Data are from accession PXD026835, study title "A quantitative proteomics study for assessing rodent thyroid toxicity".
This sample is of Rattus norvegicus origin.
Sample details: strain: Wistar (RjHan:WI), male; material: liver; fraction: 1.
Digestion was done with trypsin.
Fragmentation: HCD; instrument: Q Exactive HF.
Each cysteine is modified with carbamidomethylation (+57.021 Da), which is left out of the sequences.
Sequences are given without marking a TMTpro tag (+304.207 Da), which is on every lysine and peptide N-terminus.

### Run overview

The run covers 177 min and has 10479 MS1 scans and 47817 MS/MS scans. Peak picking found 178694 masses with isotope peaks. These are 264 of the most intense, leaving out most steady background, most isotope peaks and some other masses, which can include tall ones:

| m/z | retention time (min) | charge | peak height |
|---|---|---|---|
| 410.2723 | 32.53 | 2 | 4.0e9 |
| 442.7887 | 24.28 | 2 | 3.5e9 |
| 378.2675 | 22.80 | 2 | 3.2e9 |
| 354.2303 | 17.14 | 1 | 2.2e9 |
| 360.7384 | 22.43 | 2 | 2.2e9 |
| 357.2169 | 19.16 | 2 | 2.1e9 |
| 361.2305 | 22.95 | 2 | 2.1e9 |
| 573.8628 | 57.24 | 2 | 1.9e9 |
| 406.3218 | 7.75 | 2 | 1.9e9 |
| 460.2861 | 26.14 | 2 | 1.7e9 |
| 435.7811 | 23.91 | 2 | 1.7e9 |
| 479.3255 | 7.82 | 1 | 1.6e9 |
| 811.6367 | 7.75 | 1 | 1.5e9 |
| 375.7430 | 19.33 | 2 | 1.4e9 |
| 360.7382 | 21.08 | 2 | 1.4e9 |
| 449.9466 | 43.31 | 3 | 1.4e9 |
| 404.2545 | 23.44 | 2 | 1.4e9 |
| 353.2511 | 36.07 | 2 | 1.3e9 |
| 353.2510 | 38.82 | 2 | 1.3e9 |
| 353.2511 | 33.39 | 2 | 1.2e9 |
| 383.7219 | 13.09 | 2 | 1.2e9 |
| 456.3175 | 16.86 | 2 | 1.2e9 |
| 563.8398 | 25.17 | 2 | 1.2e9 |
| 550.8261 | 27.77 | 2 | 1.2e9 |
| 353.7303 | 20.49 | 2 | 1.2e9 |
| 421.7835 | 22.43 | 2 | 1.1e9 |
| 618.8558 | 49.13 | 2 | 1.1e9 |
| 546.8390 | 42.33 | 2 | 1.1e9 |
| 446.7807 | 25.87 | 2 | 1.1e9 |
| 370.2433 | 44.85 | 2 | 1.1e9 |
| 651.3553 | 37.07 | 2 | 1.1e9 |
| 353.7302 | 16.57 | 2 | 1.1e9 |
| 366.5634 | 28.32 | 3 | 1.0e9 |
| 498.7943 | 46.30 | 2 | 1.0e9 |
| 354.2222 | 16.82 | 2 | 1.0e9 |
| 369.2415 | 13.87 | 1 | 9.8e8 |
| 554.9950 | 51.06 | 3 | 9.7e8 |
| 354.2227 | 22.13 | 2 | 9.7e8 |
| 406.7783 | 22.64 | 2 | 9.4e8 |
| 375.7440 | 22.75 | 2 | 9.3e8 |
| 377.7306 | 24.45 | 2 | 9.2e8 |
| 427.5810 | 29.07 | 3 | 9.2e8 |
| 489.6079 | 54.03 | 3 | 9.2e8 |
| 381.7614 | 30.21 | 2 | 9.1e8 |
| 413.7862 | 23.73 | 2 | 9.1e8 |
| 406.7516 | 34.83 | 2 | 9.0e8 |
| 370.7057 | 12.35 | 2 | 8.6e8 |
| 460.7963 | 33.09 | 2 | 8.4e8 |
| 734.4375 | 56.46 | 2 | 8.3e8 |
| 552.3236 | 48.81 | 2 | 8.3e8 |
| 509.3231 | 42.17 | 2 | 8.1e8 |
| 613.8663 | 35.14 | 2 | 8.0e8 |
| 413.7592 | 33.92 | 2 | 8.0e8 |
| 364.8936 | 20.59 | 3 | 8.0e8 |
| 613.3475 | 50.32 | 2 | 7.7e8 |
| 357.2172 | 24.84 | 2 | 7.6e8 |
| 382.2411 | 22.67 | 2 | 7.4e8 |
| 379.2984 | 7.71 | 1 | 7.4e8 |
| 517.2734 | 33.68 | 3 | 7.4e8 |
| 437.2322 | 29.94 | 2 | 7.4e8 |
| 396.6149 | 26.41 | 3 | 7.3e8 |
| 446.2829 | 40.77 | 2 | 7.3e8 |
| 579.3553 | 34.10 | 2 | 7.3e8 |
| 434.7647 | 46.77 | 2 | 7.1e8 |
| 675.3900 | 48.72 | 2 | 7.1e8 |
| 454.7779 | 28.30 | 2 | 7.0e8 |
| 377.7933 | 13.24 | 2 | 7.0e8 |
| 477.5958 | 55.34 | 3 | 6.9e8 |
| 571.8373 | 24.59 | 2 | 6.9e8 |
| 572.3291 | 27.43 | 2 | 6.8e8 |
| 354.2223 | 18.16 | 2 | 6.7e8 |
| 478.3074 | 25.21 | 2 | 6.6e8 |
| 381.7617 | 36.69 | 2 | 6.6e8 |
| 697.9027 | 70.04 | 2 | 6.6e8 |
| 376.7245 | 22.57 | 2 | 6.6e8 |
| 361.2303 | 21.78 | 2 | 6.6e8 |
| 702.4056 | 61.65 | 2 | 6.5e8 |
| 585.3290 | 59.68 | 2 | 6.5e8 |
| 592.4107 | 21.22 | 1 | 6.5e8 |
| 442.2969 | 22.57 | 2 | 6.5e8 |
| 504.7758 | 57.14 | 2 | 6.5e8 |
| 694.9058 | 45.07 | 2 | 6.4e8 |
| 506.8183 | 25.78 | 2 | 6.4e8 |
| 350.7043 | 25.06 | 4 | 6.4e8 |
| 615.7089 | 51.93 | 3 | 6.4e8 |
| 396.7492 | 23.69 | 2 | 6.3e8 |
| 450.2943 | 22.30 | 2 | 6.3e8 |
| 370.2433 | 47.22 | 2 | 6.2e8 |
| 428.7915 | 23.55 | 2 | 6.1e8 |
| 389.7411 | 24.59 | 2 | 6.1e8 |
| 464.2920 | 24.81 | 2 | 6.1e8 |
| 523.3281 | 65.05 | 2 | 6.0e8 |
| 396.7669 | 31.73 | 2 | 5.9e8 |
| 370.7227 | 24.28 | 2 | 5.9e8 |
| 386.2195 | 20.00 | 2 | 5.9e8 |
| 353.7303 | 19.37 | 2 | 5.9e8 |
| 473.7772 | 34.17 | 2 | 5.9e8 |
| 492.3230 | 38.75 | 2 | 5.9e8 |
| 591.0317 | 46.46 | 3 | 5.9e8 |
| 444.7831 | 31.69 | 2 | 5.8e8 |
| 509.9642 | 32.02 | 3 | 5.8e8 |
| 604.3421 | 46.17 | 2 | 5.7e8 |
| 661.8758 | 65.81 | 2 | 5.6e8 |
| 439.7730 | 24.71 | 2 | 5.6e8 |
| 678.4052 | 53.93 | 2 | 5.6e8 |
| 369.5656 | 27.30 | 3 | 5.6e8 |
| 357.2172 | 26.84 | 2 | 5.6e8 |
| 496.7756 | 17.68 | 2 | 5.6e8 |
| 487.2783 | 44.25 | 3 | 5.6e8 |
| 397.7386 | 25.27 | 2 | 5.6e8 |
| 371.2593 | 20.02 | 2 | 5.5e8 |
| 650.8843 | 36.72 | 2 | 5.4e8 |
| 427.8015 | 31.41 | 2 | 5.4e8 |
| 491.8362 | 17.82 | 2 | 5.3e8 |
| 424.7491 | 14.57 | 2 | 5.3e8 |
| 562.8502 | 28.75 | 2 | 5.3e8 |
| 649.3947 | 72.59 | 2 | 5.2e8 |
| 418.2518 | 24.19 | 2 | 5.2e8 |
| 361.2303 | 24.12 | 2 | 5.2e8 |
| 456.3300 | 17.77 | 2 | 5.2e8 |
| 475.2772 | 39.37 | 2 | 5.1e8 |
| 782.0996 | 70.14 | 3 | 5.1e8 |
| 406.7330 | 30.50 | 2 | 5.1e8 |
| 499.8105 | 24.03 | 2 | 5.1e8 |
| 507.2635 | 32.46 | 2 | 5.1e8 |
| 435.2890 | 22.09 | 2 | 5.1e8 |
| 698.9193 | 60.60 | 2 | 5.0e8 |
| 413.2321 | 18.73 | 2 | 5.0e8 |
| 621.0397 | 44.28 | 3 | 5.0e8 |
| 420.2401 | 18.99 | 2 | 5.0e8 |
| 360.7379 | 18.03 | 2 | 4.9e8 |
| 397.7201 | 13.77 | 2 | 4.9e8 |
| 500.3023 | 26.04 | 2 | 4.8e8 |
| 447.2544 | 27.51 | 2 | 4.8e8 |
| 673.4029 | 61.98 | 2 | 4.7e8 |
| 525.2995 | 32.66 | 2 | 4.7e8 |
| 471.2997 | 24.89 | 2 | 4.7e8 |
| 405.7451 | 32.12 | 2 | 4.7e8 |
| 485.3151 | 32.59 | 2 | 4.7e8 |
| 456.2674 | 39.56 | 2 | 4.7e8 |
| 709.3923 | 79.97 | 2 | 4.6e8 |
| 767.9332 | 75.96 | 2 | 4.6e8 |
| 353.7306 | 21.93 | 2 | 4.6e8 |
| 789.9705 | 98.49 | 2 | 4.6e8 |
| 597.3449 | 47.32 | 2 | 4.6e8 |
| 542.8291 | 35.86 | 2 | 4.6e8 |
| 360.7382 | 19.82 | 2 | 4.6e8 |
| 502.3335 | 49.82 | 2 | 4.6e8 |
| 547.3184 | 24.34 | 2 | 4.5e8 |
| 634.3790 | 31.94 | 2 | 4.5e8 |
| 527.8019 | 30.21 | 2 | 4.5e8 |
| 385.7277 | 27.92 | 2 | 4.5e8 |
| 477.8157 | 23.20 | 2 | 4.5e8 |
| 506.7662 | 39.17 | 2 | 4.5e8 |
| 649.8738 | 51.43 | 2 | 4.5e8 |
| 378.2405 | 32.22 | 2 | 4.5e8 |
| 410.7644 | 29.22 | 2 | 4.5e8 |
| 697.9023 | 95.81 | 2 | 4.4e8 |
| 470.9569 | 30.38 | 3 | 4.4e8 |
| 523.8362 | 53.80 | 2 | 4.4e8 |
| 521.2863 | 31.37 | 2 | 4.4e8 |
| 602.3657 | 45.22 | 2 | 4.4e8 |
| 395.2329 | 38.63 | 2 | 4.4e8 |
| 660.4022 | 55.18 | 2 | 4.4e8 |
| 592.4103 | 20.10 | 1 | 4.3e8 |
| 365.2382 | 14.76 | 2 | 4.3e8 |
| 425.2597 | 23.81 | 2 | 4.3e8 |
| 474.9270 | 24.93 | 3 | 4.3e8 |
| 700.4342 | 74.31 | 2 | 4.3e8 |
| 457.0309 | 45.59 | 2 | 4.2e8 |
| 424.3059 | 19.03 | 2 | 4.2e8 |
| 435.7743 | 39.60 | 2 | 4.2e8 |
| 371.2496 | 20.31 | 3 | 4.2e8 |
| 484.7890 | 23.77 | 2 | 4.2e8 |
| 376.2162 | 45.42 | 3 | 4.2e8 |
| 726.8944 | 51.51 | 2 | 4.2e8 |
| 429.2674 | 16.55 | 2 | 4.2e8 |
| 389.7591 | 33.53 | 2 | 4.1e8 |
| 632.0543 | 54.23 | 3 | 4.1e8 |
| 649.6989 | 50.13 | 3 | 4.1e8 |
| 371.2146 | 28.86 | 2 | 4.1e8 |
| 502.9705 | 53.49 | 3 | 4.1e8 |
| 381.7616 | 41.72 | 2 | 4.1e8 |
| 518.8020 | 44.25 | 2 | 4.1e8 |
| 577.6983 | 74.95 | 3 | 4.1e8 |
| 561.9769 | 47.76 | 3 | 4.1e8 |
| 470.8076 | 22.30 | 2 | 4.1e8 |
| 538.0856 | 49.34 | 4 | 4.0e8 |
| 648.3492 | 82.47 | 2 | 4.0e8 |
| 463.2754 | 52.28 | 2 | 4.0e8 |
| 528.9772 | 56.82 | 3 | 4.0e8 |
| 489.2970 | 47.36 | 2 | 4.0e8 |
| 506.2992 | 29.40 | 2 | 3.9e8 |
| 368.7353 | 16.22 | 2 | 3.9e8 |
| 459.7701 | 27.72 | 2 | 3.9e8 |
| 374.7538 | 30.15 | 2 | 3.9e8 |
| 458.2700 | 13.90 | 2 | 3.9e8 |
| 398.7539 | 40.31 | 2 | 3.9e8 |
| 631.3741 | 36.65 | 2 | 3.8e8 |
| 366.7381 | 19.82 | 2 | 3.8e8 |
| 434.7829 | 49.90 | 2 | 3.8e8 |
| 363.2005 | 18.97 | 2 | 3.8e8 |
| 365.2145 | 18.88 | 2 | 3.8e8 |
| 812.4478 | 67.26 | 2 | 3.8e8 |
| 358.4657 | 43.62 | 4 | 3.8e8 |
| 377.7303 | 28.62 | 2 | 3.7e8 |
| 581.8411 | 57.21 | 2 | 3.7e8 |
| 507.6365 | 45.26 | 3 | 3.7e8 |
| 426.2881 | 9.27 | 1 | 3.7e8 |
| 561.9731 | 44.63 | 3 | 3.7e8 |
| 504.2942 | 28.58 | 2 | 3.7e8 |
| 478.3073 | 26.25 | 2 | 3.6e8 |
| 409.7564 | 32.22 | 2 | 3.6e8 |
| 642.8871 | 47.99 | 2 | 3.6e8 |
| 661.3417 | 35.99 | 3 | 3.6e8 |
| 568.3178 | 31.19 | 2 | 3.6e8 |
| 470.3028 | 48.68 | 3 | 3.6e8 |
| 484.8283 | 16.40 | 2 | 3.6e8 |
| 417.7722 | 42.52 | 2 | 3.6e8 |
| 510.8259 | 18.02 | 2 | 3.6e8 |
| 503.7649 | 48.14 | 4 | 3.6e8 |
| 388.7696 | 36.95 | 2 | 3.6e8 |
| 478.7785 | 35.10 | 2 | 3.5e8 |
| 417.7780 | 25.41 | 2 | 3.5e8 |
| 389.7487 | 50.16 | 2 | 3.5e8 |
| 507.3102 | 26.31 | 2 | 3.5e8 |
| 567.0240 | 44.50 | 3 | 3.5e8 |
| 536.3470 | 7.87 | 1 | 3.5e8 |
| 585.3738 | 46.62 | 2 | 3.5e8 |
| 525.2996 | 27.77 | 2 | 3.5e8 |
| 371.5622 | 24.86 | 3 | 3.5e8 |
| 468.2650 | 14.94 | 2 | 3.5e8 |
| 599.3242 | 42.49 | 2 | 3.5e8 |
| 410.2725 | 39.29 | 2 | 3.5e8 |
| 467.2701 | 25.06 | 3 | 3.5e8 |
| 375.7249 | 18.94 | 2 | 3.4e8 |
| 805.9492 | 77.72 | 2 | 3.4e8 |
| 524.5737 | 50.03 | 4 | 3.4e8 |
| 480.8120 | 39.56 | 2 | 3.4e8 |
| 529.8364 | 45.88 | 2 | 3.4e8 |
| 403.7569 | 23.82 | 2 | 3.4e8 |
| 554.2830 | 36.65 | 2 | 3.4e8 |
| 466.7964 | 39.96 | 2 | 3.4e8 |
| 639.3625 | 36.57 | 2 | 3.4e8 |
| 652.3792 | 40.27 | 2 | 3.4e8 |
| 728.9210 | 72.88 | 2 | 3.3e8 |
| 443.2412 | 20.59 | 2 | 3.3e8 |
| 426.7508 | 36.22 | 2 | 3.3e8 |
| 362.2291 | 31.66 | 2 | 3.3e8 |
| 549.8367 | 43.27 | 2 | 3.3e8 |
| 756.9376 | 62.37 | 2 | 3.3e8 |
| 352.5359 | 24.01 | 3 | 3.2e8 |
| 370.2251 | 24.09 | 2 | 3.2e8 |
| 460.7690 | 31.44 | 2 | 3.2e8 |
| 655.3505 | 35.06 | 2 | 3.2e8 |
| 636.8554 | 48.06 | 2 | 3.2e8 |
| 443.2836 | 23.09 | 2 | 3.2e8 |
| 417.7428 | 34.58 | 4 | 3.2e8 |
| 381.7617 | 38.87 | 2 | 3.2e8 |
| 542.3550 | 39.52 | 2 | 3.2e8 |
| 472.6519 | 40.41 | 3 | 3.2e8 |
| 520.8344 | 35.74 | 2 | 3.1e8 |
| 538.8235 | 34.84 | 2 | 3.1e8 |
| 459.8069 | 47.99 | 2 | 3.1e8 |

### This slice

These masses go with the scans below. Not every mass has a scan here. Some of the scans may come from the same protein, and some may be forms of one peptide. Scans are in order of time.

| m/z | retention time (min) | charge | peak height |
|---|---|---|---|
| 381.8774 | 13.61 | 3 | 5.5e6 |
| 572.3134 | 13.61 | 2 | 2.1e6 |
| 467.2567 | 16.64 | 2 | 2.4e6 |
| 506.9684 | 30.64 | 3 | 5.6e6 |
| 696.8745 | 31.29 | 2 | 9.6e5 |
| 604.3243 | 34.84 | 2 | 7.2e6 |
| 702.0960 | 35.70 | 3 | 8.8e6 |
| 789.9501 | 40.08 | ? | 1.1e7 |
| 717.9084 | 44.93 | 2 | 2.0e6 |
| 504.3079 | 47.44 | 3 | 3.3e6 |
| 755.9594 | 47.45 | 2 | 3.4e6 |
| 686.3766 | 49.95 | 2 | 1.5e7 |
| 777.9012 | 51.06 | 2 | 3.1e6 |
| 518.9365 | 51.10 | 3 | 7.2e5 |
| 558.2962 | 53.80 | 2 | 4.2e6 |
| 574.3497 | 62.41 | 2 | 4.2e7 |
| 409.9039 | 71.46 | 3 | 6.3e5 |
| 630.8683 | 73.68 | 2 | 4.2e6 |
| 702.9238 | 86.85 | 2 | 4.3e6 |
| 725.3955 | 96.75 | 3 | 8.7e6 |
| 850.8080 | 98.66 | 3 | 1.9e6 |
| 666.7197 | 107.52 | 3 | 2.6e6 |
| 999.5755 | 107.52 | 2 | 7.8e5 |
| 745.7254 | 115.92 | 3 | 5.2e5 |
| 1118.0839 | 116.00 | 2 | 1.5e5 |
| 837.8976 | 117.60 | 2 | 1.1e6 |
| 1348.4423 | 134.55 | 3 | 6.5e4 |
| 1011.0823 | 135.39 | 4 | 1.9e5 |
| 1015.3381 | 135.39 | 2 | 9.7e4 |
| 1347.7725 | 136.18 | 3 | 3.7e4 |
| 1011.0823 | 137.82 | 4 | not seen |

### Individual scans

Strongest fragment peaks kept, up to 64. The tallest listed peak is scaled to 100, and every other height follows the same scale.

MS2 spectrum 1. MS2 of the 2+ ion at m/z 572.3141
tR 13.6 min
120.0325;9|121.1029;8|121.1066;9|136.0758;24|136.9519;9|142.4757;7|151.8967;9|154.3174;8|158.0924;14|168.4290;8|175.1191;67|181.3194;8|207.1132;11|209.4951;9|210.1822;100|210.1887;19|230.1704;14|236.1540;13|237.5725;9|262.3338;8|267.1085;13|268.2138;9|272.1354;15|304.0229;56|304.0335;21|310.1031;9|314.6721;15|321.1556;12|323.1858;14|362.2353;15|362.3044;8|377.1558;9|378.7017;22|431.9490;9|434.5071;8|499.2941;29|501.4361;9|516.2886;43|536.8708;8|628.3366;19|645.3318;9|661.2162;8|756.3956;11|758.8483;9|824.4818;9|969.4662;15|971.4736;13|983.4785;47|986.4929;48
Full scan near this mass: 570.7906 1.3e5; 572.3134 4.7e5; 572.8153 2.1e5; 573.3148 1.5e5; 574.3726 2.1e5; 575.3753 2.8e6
Candidate: GHEQVNR [95%]
Protein: Major histocompatibility complex class I (RT1.Alu, Q95577)
Fragment assignments: 175.1191: y1 | 516.2886: y4 | 645.3318: y5 | 362.2353: b1 | 499.2941: b2 | 628.3366: b3 | 756.3956: b4 | 378.7017: b4++ | 158.0924: y1-NH3 | 272.1354: y2-NH3

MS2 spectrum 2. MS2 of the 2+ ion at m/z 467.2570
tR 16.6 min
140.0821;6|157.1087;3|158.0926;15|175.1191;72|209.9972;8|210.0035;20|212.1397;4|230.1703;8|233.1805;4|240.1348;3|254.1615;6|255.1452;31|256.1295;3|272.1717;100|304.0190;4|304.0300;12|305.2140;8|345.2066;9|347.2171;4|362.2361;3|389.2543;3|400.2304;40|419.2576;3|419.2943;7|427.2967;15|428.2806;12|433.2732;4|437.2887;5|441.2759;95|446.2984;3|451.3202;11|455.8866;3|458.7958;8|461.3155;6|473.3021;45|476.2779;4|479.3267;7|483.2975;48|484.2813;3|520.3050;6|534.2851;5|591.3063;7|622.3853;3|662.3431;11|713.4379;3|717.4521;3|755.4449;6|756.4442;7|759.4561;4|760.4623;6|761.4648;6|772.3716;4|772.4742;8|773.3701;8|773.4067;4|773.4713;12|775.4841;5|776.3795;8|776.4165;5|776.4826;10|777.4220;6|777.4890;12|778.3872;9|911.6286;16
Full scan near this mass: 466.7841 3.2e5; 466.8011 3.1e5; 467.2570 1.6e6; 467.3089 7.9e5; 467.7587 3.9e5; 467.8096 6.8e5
Candidate: GGDGAPR [98%]
Protein: Serine/threonine-protein kinase A-Raf (Araf, P14056)
Fragment assignments: 175.1191: y1 | 272.1717: y2 | 400.2304: y4 | 362.2361: b1 | 419.2576: b2 | 534.2851: b3 | 591.3063: b4 | 662.3431: b5 | 157.1087: y1-H2O | 158.0926: y1-NH3 | 254.1615: y2-H2O | 255.1452: y2-NH3 | 305.2140: whole tag

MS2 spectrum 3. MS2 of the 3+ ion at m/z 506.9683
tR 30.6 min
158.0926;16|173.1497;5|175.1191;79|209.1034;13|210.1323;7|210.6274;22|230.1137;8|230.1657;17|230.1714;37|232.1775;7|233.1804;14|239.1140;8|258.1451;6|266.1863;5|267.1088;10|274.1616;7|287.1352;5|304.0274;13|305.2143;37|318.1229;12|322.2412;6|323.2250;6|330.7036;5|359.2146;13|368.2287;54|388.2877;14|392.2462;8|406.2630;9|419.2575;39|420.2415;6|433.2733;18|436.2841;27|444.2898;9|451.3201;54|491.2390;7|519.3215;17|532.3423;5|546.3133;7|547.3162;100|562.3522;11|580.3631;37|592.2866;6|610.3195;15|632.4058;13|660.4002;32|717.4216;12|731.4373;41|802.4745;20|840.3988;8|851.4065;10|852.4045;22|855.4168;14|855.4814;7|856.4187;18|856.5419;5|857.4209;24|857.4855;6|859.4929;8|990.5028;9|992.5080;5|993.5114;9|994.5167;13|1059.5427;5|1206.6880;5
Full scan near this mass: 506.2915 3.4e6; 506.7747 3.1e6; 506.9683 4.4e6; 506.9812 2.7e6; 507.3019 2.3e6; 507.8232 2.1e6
Candidate: NQIAAHEK [99%]
Protein: MIA SH3 domain ER export factor 3 (Mia3, A0ABK0LMS4)
Fragment assignments: 451.3201: y1 | 580.3631: y2 | 717.4216: y3 | 359.2146: y3++ | 859.4929: y5 | 419.2575: b1 | 547.3162: b2 | 660.4002: b3 | 731.4373: b4 | 802.4745: b5 | 562.3522: y2-H2O | 519.3215: a2 | 632.4058: a3 | 305.2143: whole tag

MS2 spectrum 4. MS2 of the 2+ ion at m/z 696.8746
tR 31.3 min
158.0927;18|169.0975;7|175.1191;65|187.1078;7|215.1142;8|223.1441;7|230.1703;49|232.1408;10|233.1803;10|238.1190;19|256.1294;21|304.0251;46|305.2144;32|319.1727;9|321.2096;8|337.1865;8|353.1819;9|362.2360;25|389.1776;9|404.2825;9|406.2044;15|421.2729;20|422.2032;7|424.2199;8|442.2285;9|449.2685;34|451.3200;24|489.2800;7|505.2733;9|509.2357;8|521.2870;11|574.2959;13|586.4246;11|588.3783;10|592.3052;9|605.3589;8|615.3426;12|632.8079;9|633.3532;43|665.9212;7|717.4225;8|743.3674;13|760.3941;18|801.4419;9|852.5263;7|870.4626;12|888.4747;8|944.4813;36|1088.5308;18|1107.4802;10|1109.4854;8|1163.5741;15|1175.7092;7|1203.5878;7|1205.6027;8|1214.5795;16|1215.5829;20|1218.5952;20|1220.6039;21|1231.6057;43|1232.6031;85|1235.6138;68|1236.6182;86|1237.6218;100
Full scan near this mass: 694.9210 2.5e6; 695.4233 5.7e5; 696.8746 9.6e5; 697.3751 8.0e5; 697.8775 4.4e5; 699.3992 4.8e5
Candidate: GSPSPASVSSGR [99%]
Protein: Serine/threonine-protein kinase A-Raf (Araf, P14056)
Fragment assignments: 175.1191: y1 | 232.1408: y2 | 319.1727: y3 | 406.2044: y4 | 505.2733: y5 | 592.3052: y6 | 760.3941: y8 | 424.2199: y9++ | 944.4813: y10 | 362.2360: b1 | 449.2685: b2 | 633.3532: b4 | 801.4419: b6 | 888.4747: b7 | 158.0927: y1-NH3 | 215.1142: y2-NH3 | 389.1776: y4-NH3 | 574.2959: y6-H2O | 743.3674: y8-NH3 | 615.3426: b4-H2O | 870.4626: b7-H2O | 421.2729: a2 | 605.3589: a4 | 238.1190: internal SPA-H2O | 256.1294: internal SPA | 353.1819: internal PSPA | 442.2285: internal PASVS | 305.2144: whole tag

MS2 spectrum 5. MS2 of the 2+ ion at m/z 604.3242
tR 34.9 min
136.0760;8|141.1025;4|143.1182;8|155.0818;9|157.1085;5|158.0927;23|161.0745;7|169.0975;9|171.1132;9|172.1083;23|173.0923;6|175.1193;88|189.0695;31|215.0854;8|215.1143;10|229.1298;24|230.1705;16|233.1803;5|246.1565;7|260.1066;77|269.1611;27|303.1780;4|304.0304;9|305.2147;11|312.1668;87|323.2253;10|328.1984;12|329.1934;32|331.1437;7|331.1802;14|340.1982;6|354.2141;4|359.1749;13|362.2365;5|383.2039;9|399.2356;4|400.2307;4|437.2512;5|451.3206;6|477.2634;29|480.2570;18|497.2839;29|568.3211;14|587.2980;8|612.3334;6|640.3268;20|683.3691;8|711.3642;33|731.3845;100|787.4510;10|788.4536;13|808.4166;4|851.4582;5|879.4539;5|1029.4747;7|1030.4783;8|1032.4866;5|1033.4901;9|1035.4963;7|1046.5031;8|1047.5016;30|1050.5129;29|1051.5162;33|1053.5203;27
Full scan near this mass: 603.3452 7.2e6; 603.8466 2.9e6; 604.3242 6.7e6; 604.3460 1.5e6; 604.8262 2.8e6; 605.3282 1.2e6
Candidate: GDYAPAPGR [99%]
Protein: Major histocompatibility complex class I (RT1.Alu, Q95577)
Fragment assignments: 175.1193: y1 | 329.1934: y3 | 400.2307: y4 | 497.2839: y5 | 568.3211: y6 | 731.3845: y7 | 362.2365: b1 | 477.2634: b2 | 640.3268: b3 | 711.3642: b4 | 808.4166: b5 | 879.4539: b6 | 157.1085: y1-H2O | 158.0927: y1-NH3 | 215.1143: y2-NH3 | 312.1668: y3-NH3 | 383.2039: y4-NH3 | 480.2570: y5-NH3 | 612.3334: a3 | 683.3691: a4 | 851.4582: a6 | 141.1025: internal AP-CO | 155.0818: internal PG | 169.0975: internal AP | 136.0760: Imm-Y | 305.2147: whole tag

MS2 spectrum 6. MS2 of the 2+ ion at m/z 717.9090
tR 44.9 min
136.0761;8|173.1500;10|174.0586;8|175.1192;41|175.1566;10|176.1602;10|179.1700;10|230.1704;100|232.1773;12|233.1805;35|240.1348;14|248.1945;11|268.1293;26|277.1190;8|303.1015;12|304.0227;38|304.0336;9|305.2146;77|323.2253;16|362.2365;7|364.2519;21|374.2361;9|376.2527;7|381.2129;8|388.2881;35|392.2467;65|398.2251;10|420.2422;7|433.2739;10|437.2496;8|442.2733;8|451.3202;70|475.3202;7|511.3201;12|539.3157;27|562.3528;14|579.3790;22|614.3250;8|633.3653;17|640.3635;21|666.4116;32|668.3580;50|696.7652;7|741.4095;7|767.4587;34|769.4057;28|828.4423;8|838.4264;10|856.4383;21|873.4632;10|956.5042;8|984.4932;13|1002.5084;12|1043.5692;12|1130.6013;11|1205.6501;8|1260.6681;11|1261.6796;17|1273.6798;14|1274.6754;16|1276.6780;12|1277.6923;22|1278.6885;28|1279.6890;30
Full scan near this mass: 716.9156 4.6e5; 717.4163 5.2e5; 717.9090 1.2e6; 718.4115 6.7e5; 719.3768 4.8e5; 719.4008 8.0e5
Candidate: SFETSQK [99%]
Protein: MIA SH3 domain ER export factor 3 (Mia3, A0ABK0LMS4)
Fragment assignments: 451.3202: y1 | 579.3790: y2 | 666.4116: y3 | 767.4587: y4 | 1043.5692: y6 | 392.2467: b1 | 539.3157: b2 | 668.3580: b3 | 769.4057: b4 | 856.4383: b5 | 984.4932: b6 | 562.3528: y2-NH3 | 838.4264: b5-H2O | 364.2519: a1 | 511.3201: a2 | 640.3635: a3 | 741.4095: a4 | 828.4423: a5 | 956.5042: a6 | 305.2146: whole tag

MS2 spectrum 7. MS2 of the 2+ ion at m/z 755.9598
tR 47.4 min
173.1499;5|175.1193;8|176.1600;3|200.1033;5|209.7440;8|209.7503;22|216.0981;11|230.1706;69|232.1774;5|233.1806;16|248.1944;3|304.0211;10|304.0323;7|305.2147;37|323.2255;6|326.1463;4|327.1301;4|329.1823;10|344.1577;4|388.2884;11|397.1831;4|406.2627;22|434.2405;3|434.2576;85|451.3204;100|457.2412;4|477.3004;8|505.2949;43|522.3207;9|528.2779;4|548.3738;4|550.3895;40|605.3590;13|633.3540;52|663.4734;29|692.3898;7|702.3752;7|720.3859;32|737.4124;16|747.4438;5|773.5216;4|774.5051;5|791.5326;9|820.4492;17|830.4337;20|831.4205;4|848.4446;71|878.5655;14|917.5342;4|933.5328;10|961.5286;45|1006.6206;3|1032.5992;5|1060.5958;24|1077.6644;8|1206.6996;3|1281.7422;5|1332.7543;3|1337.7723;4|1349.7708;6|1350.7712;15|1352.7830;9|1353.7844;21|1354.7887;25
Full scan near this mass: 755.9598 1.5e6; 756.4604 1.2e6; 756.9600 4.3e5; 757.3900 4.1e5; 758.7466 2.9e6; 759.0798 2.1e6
Candidate: EAQSQLVK [99%]
Protein: DnaJ homolog subfamily C member 3 (Dnajc3, Q9R0T3)
Fragment assignments: 451.3204: y1 | 550.3895: y2 | 663.4734: y3 | 791.5326: y4 | 878.5655: y5 | 1006.6206: y6 | 1077.6644: y7 | 434.2576: b1 | 505.2949: b2 | 633.3540: b3 | 720.3859: b4 | 848.4446: b5 | 961.5286: b6 | 1060.5958: b7 | 773.5216: y4-H2O | 774.5051: y4-NH3 | 702.3752: b4-H2O | 830.4337: b5-H2O | 831.4205: b5-NH3 | 406.2627: a1 | 477.3004: a2 | 605.3590: a3 | 692.3898: a4 | 820.4492: a5 | 933.5328: a6 | 1032.5992: a7 | 747.4438: prec-NH3++ | 200.1033: internal AQ | 216.0981: internal QS | 326.1463: internal QSQ-H2O | 329.1823: internal SQL | 344.1577: internal QSQ | 457.2412: internal QSQL | 305.2147: whole tag

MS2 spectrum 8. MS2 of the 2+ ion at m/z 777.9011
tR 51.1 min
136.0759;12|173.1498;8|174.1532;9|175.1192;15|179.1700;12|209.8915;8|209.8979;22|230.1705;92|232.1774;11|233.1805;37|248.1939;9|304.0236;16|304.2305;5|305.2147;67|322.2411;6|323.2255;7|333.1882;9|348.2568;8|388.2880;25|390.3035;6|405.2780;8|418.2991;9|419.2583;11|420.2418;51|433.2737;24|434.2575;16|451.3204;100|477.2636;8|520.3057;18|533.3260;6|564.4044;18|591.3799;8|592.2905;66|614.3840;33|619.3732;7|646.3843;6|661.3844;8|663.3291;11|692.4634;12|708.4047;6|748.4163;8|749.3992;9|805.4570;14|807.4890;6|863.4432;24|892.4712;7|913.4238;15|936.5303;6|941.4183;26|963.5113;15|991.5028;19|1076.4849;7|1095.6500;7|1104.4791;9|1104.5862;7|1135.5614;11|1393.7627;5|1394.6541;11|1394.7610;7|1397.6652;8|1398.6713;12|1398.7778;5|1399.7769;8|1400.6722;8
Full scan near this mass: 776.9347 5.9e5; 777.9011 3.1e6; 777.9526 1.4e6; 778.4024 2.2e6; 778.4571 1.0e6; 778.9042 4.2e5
Candidate: DGDADYYK [99%]
Protein: Major histocompatibility complex class I (RT1.Alu, Q95577)
Fragment assignments: 451.3204: y1 | 614.3840: y2 | 892.4712: y4 | 963.5113: y5 | 1135.5614: y7 | 420.2418: b1 | 477.2636: b2 | 592.2905: b3 | 663.3291: b4 | 941.4183: b6 | 1104.4791: b7 | 913.4238: a6 | 1076.4849: a7 | 136.0759: Imm-Y | 305.2147: whole tag
Apparently also in the isolation window: QSVEDQIK, 2+, precursor 777.95. Ions: 520.3057: b2 | 564.4044: y2 | 619.3732: b3 | 692.4634: y3 | 748.4163: b4 | 807.4890: y4 | 863.4432: b5 | 936.5303: y5 | 991.5028: b6 | 1104.5862: b7

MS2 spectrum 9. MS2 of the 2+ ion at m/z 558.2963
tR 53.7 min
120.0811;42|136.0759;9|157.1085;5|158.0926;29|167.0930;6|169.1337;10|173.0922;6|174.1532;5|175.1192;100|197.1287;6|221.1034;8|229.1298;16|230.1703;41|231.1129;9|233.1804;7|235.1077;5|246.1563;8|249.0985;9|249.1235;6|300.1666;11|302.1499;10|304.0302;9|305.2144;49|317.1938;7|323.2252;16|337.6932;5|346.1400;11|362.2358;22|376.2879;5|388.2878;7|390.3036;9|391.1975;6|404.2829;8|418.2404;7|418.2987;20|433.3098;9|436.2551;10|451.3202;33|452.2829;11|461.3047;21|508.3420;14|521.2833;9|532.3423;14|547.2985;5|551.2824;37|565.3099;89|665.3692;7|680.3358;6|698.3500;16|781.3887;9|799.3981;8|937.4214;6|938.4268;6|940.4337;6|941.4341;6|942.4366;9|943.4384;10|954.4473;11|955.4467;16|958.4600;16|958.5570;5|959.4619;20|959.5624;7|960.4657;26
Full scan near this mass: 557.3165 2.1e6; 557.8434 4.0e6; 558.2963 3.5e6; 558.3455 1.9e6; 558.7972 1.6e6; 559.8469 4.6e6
Candidate: MDFTAAR [99%]
Protein: DnaJ homolog subfamily C member 3 (Dnajc3, Q9R0T3)
Fragment assignments: 175.1192: y1 | 246.1563: y2 | 317.1938: y3 | 418.2404: y4 | 565.3099: y5 | 680.3358: y6 | 436.2551: b1 | 551.2824: b2 | 698.3500: b3 | 799.3981: b4 | 157.1085: y1-H2O | 158.0926: y1-NH3 | 229.1298: y2-NH3 | 300.1666: y3-NH3 | 547.2985: y5-H2O | 781.3887: b4-H2O | 173.0922: internal TA | 231.1129: internal FT-H2O | 249.1235: internal FT | 391.1975: internal FTAA | 120.0811: Imm-F | 305.2144: whole tag

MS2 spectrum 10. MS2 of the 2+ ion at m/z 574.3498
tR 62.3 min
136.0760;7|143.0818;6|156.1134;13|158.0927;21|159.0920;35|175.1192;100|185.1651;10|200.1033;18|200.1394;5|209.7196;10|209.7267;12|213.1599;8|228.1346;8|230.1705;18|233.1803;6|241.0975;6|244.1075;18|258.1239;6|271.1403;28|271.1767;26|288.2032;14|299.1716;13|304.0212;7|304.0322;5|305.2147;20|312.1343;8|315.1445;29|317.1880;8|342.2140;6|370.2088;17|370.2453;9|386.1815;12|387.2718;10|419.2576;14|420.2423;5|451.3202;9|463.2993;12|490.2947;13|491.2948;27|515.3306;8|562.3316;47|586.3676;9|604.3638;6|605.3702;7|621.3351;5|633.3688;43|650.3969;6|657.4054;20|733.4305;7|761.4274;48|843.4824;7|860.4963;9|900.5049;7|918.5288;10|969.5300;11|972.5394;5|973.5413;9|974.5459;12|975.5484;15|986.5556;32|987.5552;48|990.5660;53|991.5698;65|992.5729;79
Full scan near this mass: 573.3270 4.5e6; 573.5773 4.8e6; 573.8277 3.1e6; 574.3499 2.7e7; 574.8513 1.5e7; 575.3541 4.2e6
Candidate: WAAQVIR [99%]
Protein: Flavin-containing monooxygenase 3 (Fmo3, Q9EQ76)
Fragment assignments: 175.1192: y1 | 288.2032: y2 | 387.2718: y3 | 515.3306: y4 | 586.3676: y5 | 657.4054: y6 | 491.2948: b1 | 562.3316: b2 | 633.3688: b3 | 761.4274: b4 | 860.4963: b5 | 158.0927: y1-NH3 | 271.1767: y2-NH3 | 370.2453: y3-NH3 | 463.2993: a1 | 605.3702: a3 | 733.4305: a4 | 271.1403: internal AAQ | 299.1716: internal AQV | 370.2088: internal AAQV | 159.0920: Imm-W | 305.2147: whole tag

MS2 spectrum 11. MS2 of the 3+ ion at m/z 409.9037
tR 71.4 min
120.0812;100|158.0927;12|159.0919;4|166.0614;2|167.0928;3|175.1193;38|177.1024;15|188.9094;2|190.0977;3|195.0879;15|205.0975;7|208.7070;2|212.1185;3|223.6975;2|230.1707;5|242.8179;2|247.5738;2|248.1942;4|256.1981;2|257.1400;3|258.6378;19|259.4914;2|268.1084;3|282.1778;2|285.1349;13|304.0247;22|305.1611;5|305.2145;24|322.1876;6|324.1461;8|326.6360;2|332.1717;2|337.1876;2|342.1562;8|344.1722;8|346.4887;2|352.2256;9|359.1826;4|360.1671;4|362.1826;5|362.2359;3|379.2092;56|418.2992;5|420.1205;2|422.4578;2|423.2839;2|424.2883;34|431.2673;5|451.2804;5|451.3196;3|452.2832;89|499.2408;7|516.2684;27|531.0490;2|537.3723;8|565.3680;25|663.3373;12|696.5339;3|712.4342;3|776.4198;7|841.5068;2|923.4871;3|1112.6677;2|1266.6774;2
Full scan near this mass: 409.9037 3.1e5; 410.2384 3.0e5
Candidate: FLFHGFR [99%]
Protein: Serine/threonine-protein kinase A-Raf (Araf, P14056)
Fragment assignments: 175.1193: y1 | 322.1876: y2 | 379.2092: y3 | 516.2684: y4 | 258.6378: y4++ | 663.3373: y5 | 332.1717: y5++ | 776.4198: y6 | 452.2832: b1 | 565.3680: b2 | 712.4342: b3 | 158.0927: y1-NH3 | 305.1611: y2-NH3 | 362.1826: y3-NH3 | 499.2408: y4-NH3 | 424.2883: a1 | 537.3723: a2 | 167.0928: internal HG-CO | 177.1024: internal GF-CO | 195.0879: internal HG | 205.0975: internal GF | 257.1400: internal FH-CO | 285.1349: internal FH | 342.1562: internal FHG | 120.0812: Imm-F | 305.2145: whole tag

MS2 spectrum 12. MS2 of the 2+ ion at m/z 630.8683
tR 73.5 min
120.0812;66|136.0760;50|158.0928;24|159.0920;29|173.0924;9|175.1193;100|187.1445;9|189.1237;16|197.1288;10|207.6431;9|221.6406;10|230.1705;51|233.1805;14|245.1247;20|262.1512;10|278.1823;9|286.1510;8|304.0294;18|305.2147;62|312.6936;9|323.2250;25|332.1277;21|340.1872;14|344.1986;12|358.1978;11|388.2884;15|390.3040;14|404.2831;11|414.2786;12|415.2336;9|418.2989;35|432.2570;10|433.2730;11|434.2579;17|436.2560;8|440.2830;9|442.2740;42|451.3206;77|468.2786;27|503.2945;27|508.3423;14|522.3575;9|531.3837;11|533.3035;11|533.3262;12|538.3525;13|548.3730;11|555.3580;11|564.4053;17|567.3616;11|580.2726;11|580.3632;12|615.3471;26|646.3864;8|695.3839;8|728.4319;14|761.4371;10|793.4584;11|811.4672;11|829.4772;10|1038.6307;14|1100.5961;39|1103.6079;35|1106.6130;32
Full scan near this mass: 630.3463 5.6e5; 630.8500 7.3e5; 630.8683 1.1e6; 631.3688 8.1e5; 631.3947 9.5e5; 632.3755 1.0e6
Candidate: YFLTAVSR [99%]
Protein: Major histocompatibility complex class I (RT1.Alu, Q95577)
Fragment assignments: 175.1193: y1 | 262.1512: y2 | 432.2570: y4 | 533.3035: y5 | 646.3864: y6 | 793.4584: y7 | 468.2786: b1 | 615.3471: b2 | 728.4319: b3 | 829.4772: b4 | 158.0928: y1-NH3 | 245.1247: y2-NH3 | 415.2336: y4-NH3 | 811.4672: b4-H2O | 440.2830: a1 | 120.0812: Imm-F | 136.0760: Imm-Y | 305.2147: whole tag

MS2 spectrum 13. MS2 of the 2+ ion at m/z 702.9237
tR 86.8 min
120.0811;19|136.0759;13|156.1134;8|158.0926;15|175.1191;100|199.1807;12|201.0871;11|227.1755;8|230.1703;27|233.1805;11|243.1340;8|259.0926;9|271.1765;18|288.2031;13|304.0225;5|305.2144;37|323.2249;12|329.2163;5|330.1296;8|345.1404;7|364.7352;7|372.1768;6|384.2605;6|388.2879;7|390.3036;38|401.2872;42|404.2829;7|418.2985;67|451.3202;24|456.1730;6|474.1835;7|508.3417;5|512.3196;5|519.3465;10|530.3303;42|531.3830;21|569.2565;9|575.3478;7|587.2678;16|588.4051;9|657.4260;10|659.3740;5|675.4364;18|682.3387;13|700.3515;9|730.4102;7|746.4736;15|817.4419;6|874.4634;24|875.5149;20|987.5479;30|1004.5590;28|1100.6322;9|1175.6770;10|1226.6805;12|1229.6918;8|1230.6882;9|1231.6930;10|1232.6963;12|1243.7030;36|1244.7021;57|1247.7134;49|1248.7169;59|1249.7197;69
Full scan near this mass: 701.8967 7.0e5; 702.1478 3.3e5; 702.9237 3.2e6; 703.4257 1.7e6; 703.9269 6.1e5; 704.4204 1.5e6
Candidate: LIGSAEELIR [99%]
Protein: DnaJ homolog subfamily C member 3 (Dnajc3, Q9R0T3)
Fragment assignments: 175.1191: y1 | 288.2031: y2 | 401.2872: y3 | 530.3303: y4 | 659.3740: y5 | 730.4102: y6 | 817.4419: y7 | 874.4634: y8 | 987.5479: y9 | 418.2985: b1 | 531.3830: b2 | 588.4051: b3 | 675.4364: b4 | 746.4736: b5 | 875.5149: b6 | 1004.5590: b7 | 158.0926: y1-NH3 | 271.1765: y2-NH3 | 384.2605: y3-NH3 | 512.3196: y4-H2O | 657.4260: b4-H2O | 390.3036: a1 | 199.1807: internal LI-CO | 201.0871: internal AE | 227.1755: internal LI | 243.1340: internal EL | 259.0926: internal EE | 330.1296: internal AEE | 345.1404: internal GSAE | 372.1768: internal EEL | 305.2144: whole tag

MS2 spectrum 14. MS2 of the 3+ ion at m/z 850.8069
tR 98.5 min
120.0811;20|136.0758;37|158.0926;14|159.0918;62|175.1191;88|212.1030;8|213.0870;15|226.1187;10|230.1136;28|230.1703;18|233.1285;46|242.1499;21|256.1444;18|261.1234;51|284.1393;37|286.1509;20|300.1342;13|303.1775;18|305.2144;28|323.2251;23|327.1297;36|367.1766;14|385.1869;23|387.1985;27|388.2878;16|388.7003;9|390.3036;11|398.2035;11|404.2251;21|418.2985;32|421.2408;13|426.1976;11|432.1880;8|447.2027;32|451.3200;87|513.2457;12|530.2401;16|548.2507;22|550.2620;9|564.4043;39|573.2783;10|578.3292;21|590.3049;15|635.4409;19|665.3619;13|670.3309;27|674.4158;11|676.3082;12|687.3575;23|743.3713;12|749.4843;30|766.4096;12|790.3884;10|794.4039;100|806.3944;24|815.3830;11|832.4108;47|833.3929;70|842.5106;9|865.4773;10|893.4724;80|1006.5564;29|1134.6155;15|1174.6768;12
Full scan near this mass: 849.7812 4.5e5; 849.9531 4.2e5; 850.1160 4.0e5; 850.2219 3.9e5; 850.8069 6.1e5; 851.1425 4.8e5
Candidate: ICSEVLQLEPDNVNALK [99%]
Protein: DnaJ homolog subfamily C member 3 (Dnajc3, Q9R0T3)
Fragment assignments: 451.3200: y1 | 564.4043: y2 | 635.4409: y3 | 749.4843: y4 | 1174.6768: y8 | 418.2985: b1 | 578.3292: b2 | 665.3619: b3 | 794.4039: b4 | 893.4724: b5 | 1006.5564: b6 | 1134.6155: b7 | 390.3036: a1 | 766.4096: a4 | 865.4773: a5 | 327.1297: internal PDN | 426.1976: internal PDNV | 305.2144: whole tag

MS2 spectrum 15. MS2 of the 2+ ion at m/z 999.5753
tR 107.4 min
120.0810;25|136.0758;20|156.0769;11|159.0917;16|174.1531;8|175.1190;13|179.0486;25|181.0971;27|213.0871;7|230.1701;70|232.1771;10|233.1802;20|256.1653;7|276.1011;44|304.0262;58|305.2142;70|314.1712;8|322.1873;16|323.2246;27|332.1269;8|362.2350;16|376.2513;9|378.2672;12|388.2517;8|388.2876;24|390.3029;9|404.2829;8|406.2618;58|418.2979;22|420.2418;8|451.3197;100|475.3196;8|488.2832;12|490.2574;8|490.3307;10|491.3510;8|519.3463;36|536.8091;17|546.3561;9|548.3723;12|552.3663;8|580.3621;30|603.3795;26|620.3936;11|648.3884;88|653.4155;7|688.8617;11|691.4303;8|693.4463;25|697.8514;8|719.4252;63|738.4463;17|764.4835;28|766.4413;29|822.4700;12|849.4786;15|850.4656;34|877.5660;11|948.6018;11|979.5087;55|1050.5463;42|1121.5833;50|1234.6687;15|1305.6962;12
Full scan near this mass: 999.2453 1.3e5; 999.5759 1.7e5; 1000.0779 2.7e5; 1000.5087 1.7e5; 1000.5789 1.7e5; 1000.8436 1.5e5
Candidate: TLEAMEAALALEK [99%]
Protein: Ferritin light chain 1 (Ftl1, P02793) (or a close relative)
Fragment assignments: 451.3197: y1 | 580.3621: y2 | 693.4463: y3 | 764.4835: y4 | 877.5660: y5 | 948.6018: y6 | 406.2618: b1 | 519.3463: b2 | 648.3884: b3 | 719.4252: b4 | 850.4656: b5 | 979.5087: b6 | 1050.5463: b7 | 1121.5833: b8 | 1234.6687: b9 | 1305.6962: b10 | 378.2672: a1 | 491.3510: a2 | 620.3936: a3 | 691.4303: a4 | 822.4700: a5 | 256.1653: internal AAL | 314.1712: internal LEA | 332.1269: internal EAM | 305.2142: whole tag

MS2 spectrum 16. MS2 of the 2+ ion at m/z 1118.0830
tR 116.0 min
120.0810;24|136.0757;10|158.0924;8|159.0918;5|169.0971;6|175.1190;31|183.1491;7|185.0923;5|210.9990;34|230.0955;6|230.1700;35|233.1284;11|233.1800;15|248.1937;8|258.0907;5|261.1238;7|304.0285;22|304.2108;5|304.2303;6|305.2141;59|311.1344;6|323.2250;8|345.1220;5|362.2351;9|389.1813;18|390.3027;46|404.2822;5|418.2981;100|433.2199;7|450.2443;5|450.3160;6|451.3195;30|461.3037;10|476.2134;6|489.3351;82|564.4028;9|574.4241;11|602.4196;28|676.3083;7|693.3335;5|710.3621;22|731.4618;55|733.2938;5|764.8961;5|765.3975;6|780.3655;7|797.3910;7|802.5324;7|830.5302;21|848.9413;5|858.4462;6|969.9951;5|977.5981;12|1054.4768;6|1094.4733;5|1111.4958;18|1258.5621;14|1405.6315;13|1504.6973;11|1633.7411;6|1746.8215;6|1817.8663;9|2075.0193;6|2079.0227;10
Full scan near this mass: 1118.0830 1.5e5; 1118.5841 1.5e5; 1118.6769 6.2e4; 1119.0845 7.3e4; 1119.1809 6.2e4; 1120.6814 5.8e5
Candidate: LAIEVFFGPCSPYQFR [99%]
Protein: Flavin-containing monooxygenase 3 (Fmo3, Q9EQ76)
Fragment assignments: 175.1190: y1 | 450.2443: y3 | 710.3621: y5 | 797.3910: y6 | 1054.4768: y8 | 1111.4958: y9 | 1258.5621: y10 | 1405.6315: y11 | 1504.6973: y12 | 1633.7411: y13 | 1746.8215: y14 | 1817.8663: y15 | 418.2981: b1 | 489.3351: b2 | 602.4196: b3 | 731.4618: b4 | 830.5302: b5 | 977.5981: b6 | 158.0924: y1-NH3 | 433.2199: y3-NH3 | 693.3335: y5-NH3 | 780.3655: y6-NH3 | 1094.4733: y9-NH3 | 390.3027: a1 | 574.4241: a3 | 802.5324: a5 | 185.0923: internal SP | 230.0955: internal PC-CO | 233.1284: internal PY-CO | 258.0907: internal PC | 261.1238: internal PY | 345.1220: internal PCS | 389.1813: internal PYQ | 476.2134: internal SPYQ | 733.2938: internal PCSPYQ | 120.0810: Imm-F | 136.0757: Imm-Y | 305.2141: whole tag

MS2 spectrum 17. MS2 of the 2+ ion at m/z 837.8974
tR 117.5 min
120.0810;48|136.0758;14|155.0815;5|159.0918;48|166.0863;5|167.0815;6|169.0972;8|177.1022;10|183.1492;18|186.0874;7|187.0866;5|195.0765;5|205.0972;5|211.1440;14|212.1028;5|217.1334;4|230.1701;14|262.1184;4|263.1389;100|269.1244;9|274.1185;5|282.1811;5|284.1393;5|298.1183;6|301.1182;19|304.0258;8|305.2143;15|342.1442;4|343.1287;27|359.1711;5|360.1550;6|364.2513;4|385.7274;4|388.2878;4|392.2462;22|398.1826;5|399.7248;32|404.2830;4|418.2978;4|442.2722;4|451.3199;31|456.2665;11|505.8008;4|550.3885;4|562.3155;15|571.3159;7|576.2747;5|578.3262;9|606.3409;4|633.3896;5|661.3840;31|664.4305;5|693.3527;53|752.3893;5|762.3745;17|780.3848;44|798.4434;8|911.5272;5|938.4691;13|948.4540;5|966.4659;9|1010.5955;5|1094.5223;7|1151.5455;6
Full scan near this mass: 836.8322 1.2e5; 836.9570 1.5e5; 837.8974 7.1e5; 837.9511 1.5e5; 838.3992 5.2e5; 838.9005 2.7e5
Candidate: SWDSWQGFNPF [99%]
Protein: DnaJ homolog subfamily C member 3 (Dnajc3, Q9R0T3)
Fragment assignments: 166.0863: y1 | 263.1389: y2 | 392.2462: b1 | 578.3262: b2 | 693.3527: b3 | 780.3848: b4 | 966.4659: b5 | 1094.5223: b6 | 1151.5455: b7 | 359.1711: y3-H2O | 360.1550: y3-NH3 | 762.3745: b4-H2O | 948.4540: b5-H2O | 364.2513: a1 | 752.3893: a4 | 938.4691: a5 | 177.1022: internal GF-CO | 186.0874: internal QG | 205.0972: internal GF | 212.1028: internal NP | 262.1184: internal FN | 274.1185: internal SW | 120.0810: Imm-F | 159.0918: Imm-W | 305.2143: whole tag

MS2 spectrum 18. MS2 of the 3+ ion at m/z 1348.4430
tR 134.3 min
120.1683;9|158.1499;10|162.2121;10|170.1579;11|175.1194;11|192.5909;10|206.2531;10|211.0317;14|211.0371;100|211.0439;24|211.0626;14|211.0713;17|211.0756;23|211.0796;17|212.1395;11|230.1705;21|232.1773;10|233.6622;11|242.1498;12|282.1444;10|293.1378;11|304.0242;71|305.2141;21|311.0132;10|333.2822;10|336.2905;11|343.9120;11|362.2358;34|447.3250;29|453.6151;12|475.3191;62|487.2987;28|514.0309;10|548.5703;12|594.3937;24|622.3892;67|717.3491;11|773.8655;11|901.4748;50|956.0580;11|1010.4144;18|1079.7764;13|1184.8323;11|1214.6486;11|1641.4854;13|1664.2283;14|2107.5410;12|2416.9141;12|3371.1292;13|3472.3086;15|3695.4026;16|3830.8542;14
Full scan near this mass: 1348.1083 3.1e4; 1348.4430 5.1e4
Candidate: GIFPPQLEKPTMAVIGLVQSLGAAIPTTDLQAR at M+2 [60%]; anything else [40%]
Protein: Flavin-containing monooxygenase 3 (Fmo3, Q9EQ76), if the peptide is right
Fragment assignments: 175.1194: y1 | 487.2987: y4 | 901.4748: y8 | 362.2358: b1 | 475.3191: b2 | 622.3892: b3 | 447.3250: a2 | 594.3937: a3 | 242.1498: internal LGA | 305.2141: whole tag

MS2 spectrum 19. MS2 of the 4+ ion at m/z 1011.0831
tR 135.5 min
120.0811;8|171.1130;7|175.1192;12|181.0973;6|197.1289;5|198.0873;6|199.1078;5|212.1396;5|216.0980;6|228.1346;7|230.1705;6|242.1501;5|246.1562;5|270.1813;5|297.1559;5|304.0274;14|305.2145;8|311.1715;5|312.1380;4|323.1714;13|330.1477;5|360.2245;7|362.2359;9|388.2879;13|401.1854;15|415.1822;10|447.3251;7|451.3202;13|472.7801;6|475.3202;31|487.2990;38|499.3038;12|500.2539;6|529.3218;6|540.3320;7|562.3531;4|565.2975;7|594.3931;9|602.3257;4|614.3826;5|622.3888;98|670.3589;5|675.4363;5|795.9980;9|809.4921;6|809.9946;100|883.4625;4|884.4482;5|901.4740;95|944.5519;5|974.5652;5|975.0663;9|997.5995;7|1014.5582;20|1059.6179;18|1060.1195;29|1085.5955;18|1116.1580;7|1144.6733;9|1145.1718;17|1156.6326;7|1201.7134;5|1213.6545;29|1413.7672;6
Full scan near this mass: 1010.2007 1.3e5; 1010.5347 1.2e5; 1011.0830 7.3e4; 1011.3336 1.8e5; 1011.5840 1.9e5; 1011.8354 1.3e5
Candidate: GIFPPQLEKPTMAVIGLVQSLGAAIPTTDLQAR [99%]
Protein: Flavin-containing monooxygenase 3 (Fmo3, Q9EQ76)
Fragment assignments: 175.1192: y1 | 246.1562: y2 | 487.2990: y4 | 602.3257: y5 | 901.4740: y8 | 1014.5582: y9 | 1085.5955: y10 | 1156.6326: y11 | 1213.6545: y12 | 1413.7672: y14 | 362.2359: b1 | 475.3202: b2 | 622.3888: b3 | 944.5519: b6 | 809.9946: b9++ | 974.5652: b12++ | 1059.6179: b14++ | 1116.1580: b15++ | 1144.6733: b16++ | 883.4625: y8-H2O | 884.4482: y8-NH3 | 447.3251: a2 | 594.3931: a3 | 171.1130: internal AV | 181.0973: internal PT-H2O | 198.0873: internal QS-H2O | 199.1078: internal PT | 216.0980: internal QS | 228.1346: internal VQ | 242.1501: internal QL | 270.1813: internal VIG | 312.1380: internal PTM-H2O | 323.1714: internal PPQ | 330.1477: internal PTM | 401.1854: internal PTMA | 415.1822: internal PTTD | 500.2539: internal PTMAV | 562.3531: internal EK | 565.2975: internal PPQLE | 675.4363: internal LEK | 997.5995: internal PPQLEK | 120.0811: Imm-F | 305.2145: whole tag | 975.0663: b12++ isotope | 1060.1195: b14++ isotope | 1145.1718: b16++ isotope

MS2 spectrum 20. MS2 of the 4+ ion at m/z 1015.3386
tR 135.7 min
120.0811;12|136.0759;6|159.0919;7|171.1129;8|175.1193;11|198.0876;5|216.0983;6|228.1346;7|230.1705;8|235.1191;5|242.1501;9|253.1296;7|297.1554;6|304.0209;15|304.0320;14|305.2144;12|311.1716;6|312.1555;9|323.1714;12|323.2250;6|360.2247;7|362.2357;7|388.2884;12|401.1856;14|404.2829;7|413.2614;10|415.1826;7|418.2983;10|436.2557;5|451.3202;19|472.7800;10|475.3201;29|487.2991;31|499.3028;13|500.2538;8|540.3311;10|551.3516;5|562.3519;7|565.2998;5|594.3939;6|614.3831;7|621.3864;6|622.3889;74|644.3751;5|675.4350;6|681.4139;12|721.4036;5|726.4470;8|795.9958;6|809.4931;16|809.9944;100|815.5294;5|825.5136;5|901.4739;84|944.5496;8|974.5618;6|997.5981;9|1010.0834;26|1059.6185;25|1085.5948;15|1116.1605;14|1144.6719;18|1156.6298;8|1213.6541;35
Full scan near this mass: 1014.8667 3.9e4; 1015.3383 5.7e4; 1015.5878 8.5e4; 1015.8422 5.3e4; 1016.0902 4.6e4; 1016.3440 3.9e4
Candidate: GIFPPQLEKPTM[Oxidation]AVIGLVQSLGAAIPTTDLQAR at M+1 [90%]
Protein: Flavin-containing monooxygenase 3 (Fmo3, Q9EQ76)
Fragment assignments: 175.1193: y1 | 487.2991: y4 | 901.4739: y8 | 1085.5948: y10 | 1156.6298: y11 | 1213.6541: y12 | 362.2357: b1 | 475.3201: b2 | 622.3889: b3 | 944.5496: b6 | 809.9944: b9++ | 594.3939: a3 | 171.1129: internal AV | 198.0876: internal QS-H2O | 216.0983: internal QS | 228.1346: internal VQ | 242.1501: internal QL | 323.1714: internal PPQ | 415.1826: internal PTTD | 436.2557: internal PPQL | 562.3519: internal EK | 565.2998: internal PPQLE | 675.4350: internal LEK | 997.5981: internal PPQLEK | 120.0811: Imm-F | 305.2144: whole tag

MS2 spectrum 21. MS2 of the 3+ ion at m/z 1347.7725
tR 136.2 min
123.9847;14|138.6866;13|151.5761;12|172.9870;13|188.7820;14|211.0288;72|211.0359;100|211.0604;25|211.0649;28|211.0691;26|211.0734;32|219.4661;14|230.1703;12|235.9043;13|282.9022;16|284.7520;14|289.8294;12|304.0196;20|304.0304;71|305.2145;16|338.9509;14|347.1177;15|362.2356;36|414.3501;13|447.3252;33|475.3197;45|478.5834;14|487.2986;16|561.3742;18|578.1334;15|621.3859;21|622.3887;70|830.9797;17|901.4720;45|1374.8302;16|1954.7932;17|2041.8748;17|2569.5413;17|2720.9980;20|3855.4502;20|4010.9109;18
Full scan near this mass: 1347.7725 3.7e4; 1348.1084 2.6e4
Same neutral mass as scan 19, at another charge. Shared peaks include scan 19's b1, b2, b3, y4 and y8.
Candidate: GIFPPQLEKPTMAVIGLVQSLGAAIPTTDLQAR [60%]; anything else [40%]
Protein: Flavin-containing monooxygenase 3 (Fmo3, Q9EQ76), if the peptide is right
Fragment assignments: 487.2986: y4 | 901.4720: y8 | 362.2356: b1 | 475.3197: b2 | 622.3887: b3 | 447.3252: a2 | 305.2145: whole tag

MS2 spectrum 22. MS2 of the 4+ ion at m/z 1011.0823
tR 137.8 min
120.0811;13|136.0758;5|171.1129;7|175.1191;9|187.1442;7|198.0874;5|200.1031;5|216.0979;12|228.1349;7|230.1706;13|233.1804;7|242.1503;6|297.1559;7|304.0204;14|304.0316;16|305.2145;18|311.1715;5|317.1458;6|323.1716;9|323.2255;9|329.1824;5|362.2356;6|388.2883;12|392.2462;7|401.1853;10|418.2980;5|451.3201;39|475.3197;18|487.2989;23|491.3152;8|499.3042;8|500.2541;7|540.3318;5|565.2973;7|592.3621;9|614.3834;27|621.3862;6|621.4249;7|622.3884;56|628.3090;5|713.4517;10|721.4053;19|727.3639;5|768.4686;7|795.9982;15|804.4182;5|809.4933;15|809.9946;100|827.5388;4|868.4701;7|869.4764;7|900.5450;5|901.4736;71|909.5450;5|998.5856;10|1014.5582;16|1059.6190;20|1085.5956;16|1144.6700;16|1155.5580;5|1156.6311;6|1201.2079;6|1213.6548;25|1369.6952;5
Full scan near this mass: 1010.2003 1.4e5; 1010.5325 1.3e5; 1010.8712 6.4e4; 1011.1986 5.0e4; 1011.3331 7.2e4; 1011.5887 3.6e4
The same precursor as scan 19, but 2 min later. Shared peaks include that scan's b16++, y1, y4, y8, y9, y10, y11 and y12.
Candidate: GIFPPQLEKPTMAVIGLVQSLGAAIPTTDLQAR [90%]
Protein: Flavin-containing monooxygenase 3 (Fmo3, Q9EQ76)
Fragment assignments: 175.1191: y1 | 487.2989: y4 | 804.4182: y7 | 901.4736: y8 | 1014.5582: y9 | 1085.5956: y10 | 1156.6311: y11 | 1213.6548: y12 | 362.2356: b1 | 475.3197: b2 | 622.3884: b3 | 809.9946: b9++ | 1059.6190: b14++ | 1144.6700: b16++ | 1201.2079: b17++ | 171.1129: internal AV | 198.0874: internal QS-H2O | 200.1031: internal QA | 216.0979: internal QS | 228.1349: internal VQ | 242.1503: internal QL | 311.1715: internal QSL-H2O | 323.1716: internal PPQ | 329.1824: internal QSL | 401.1853: internal PTMA | 500.2541: internal PTMAV | 565.2973: internal PPQLE | 900.5450: internal PQLEK | 120.0811: Imm-F | 305.2145: whole tag

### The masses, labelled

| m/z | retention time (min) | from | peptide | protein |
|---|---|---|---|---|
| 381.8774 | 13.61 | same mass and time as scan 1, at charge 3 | GHEQVNR | RT1.Alu |
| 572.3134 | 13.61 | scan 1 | GHEQVNR | RT1.Alu |
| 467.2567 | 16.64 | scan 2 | GGDGAPR | Araf |
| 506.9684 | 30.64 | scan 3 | NQIAAHEK | Mia3 |
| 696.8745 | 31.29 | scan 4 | GSPSPASVSSGR | Araf |
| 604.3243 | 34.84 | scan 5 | GDYAPAPGR | RT1.Alu |
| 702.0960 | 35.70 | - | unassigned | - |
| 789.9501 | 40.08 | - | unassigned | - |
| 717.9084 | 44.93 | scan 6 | SFETSQK | Mia3 |
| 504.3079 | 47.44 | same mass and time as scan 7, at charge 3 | EAQSQLVK | Dnajc3 |
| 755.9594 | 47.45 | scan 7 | EAQSQLVK | Dnajc3 |
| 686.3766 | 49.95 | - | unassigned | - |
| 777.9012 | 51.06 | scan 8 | DGDADYYK | RT1.Alu |
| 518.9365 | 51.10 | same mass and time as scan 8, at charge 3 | DGDADYYK | RT1.Alu |
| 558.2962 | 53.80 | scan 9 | MDFTAAR | Dnajc3 |
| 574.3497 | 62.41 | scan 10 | WAAQVIR | Fmo3 |
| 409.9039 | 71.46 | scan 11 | FLFHGFR | Araf |
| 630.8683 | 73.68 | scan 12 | YFLTAVSR | RT1.Alu |
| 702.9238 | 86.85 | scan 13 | LIGSAEELIR | Dnajc3 |
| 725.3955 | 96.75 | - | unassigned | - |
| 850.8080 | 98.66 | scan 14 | ICSEVLQLEPDNVNALK | Dnajc3 |
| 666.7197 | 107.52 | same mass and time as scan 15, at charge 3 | TLEAMEAALALEK | Ftl1 (or a close relative) |
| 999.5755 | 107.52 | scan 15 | TLEAMEAALALEK | Ftl1 (or a close relative) |
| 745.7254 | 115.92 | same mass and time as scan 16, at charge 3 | LAIEVFFGPCSPYQFR | Fmo3 |
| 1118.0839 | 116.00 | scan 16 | LAIEVFFGPCSPYQFR | Fmo3 |
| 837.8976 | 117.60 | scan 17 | SWDSWQGFNPF | Dnajc3 |
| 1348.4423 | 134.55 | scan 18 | GIFPPQLEKPTMAVIGLVQSLGAAIPTTDLQAR at M+2 (uncertain) | Fmo3, if the peptide is right |
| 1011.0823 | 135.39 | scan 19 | GIFPPQLEKPTMAVIGLVQSLGAAIPTTDLQAR | Fmo3 |
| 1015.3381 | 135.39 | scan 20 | GIFPPQLEKPTM[Oxidation]AVIGLVQSLGAAIPTTDLQAR at M+1 | Fmo3 |
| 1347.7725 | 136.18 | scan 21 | GIFPPQLEKPTMAVIGLVQSLGAAIPTTDLQAR (uncertain) | Fmo3, if the peptide is right |
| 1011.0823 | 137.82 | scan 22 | GIFPPQLEKPTMAVIGLVQSLGAAIPTTDLQAR | Fmo3 |

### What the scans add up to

- Scans 1, 5, 8 and 12: 4 peptides of Major histocompatibility complex class I (RT1.Alu, Q95577). These scans cover residues 28-35, 90-96, 171-178 and 342-350 of its 365 residues.
- Scans 2, 4 and 11: 3 peptides of Serine/threonine-protein kinase A-Raf (Araf, P14056). These scans cover residues 118-124 and 247-265 of its 604 residues.
- Scans 3 and 6: 2 peptides of MIA SH3 domain ER export factor 3 (Mia3, A0ABK0LMS4). These scans cover residues 1449-1455 and 1655-1662 of its 1968 residues.
- Scans 7, 9, 13, 14 and 17: 5 peptides of DnaJ homolog subfamily C member 3 (Dnajc3, Q9R0T3). These scans cover residues 102-108, 143-150, 271-280, 328-344 and 481-491 of its 504 residues.
- Scans 10, 16, 19, 20 and 22: 3 peptides of Flavin-containing monooxygenase 3 (Fmo3, Q9EQ76). These scans cover residues 355-394 and 457-472 of its 531 residues. Scans 18 and 21 may belong here too.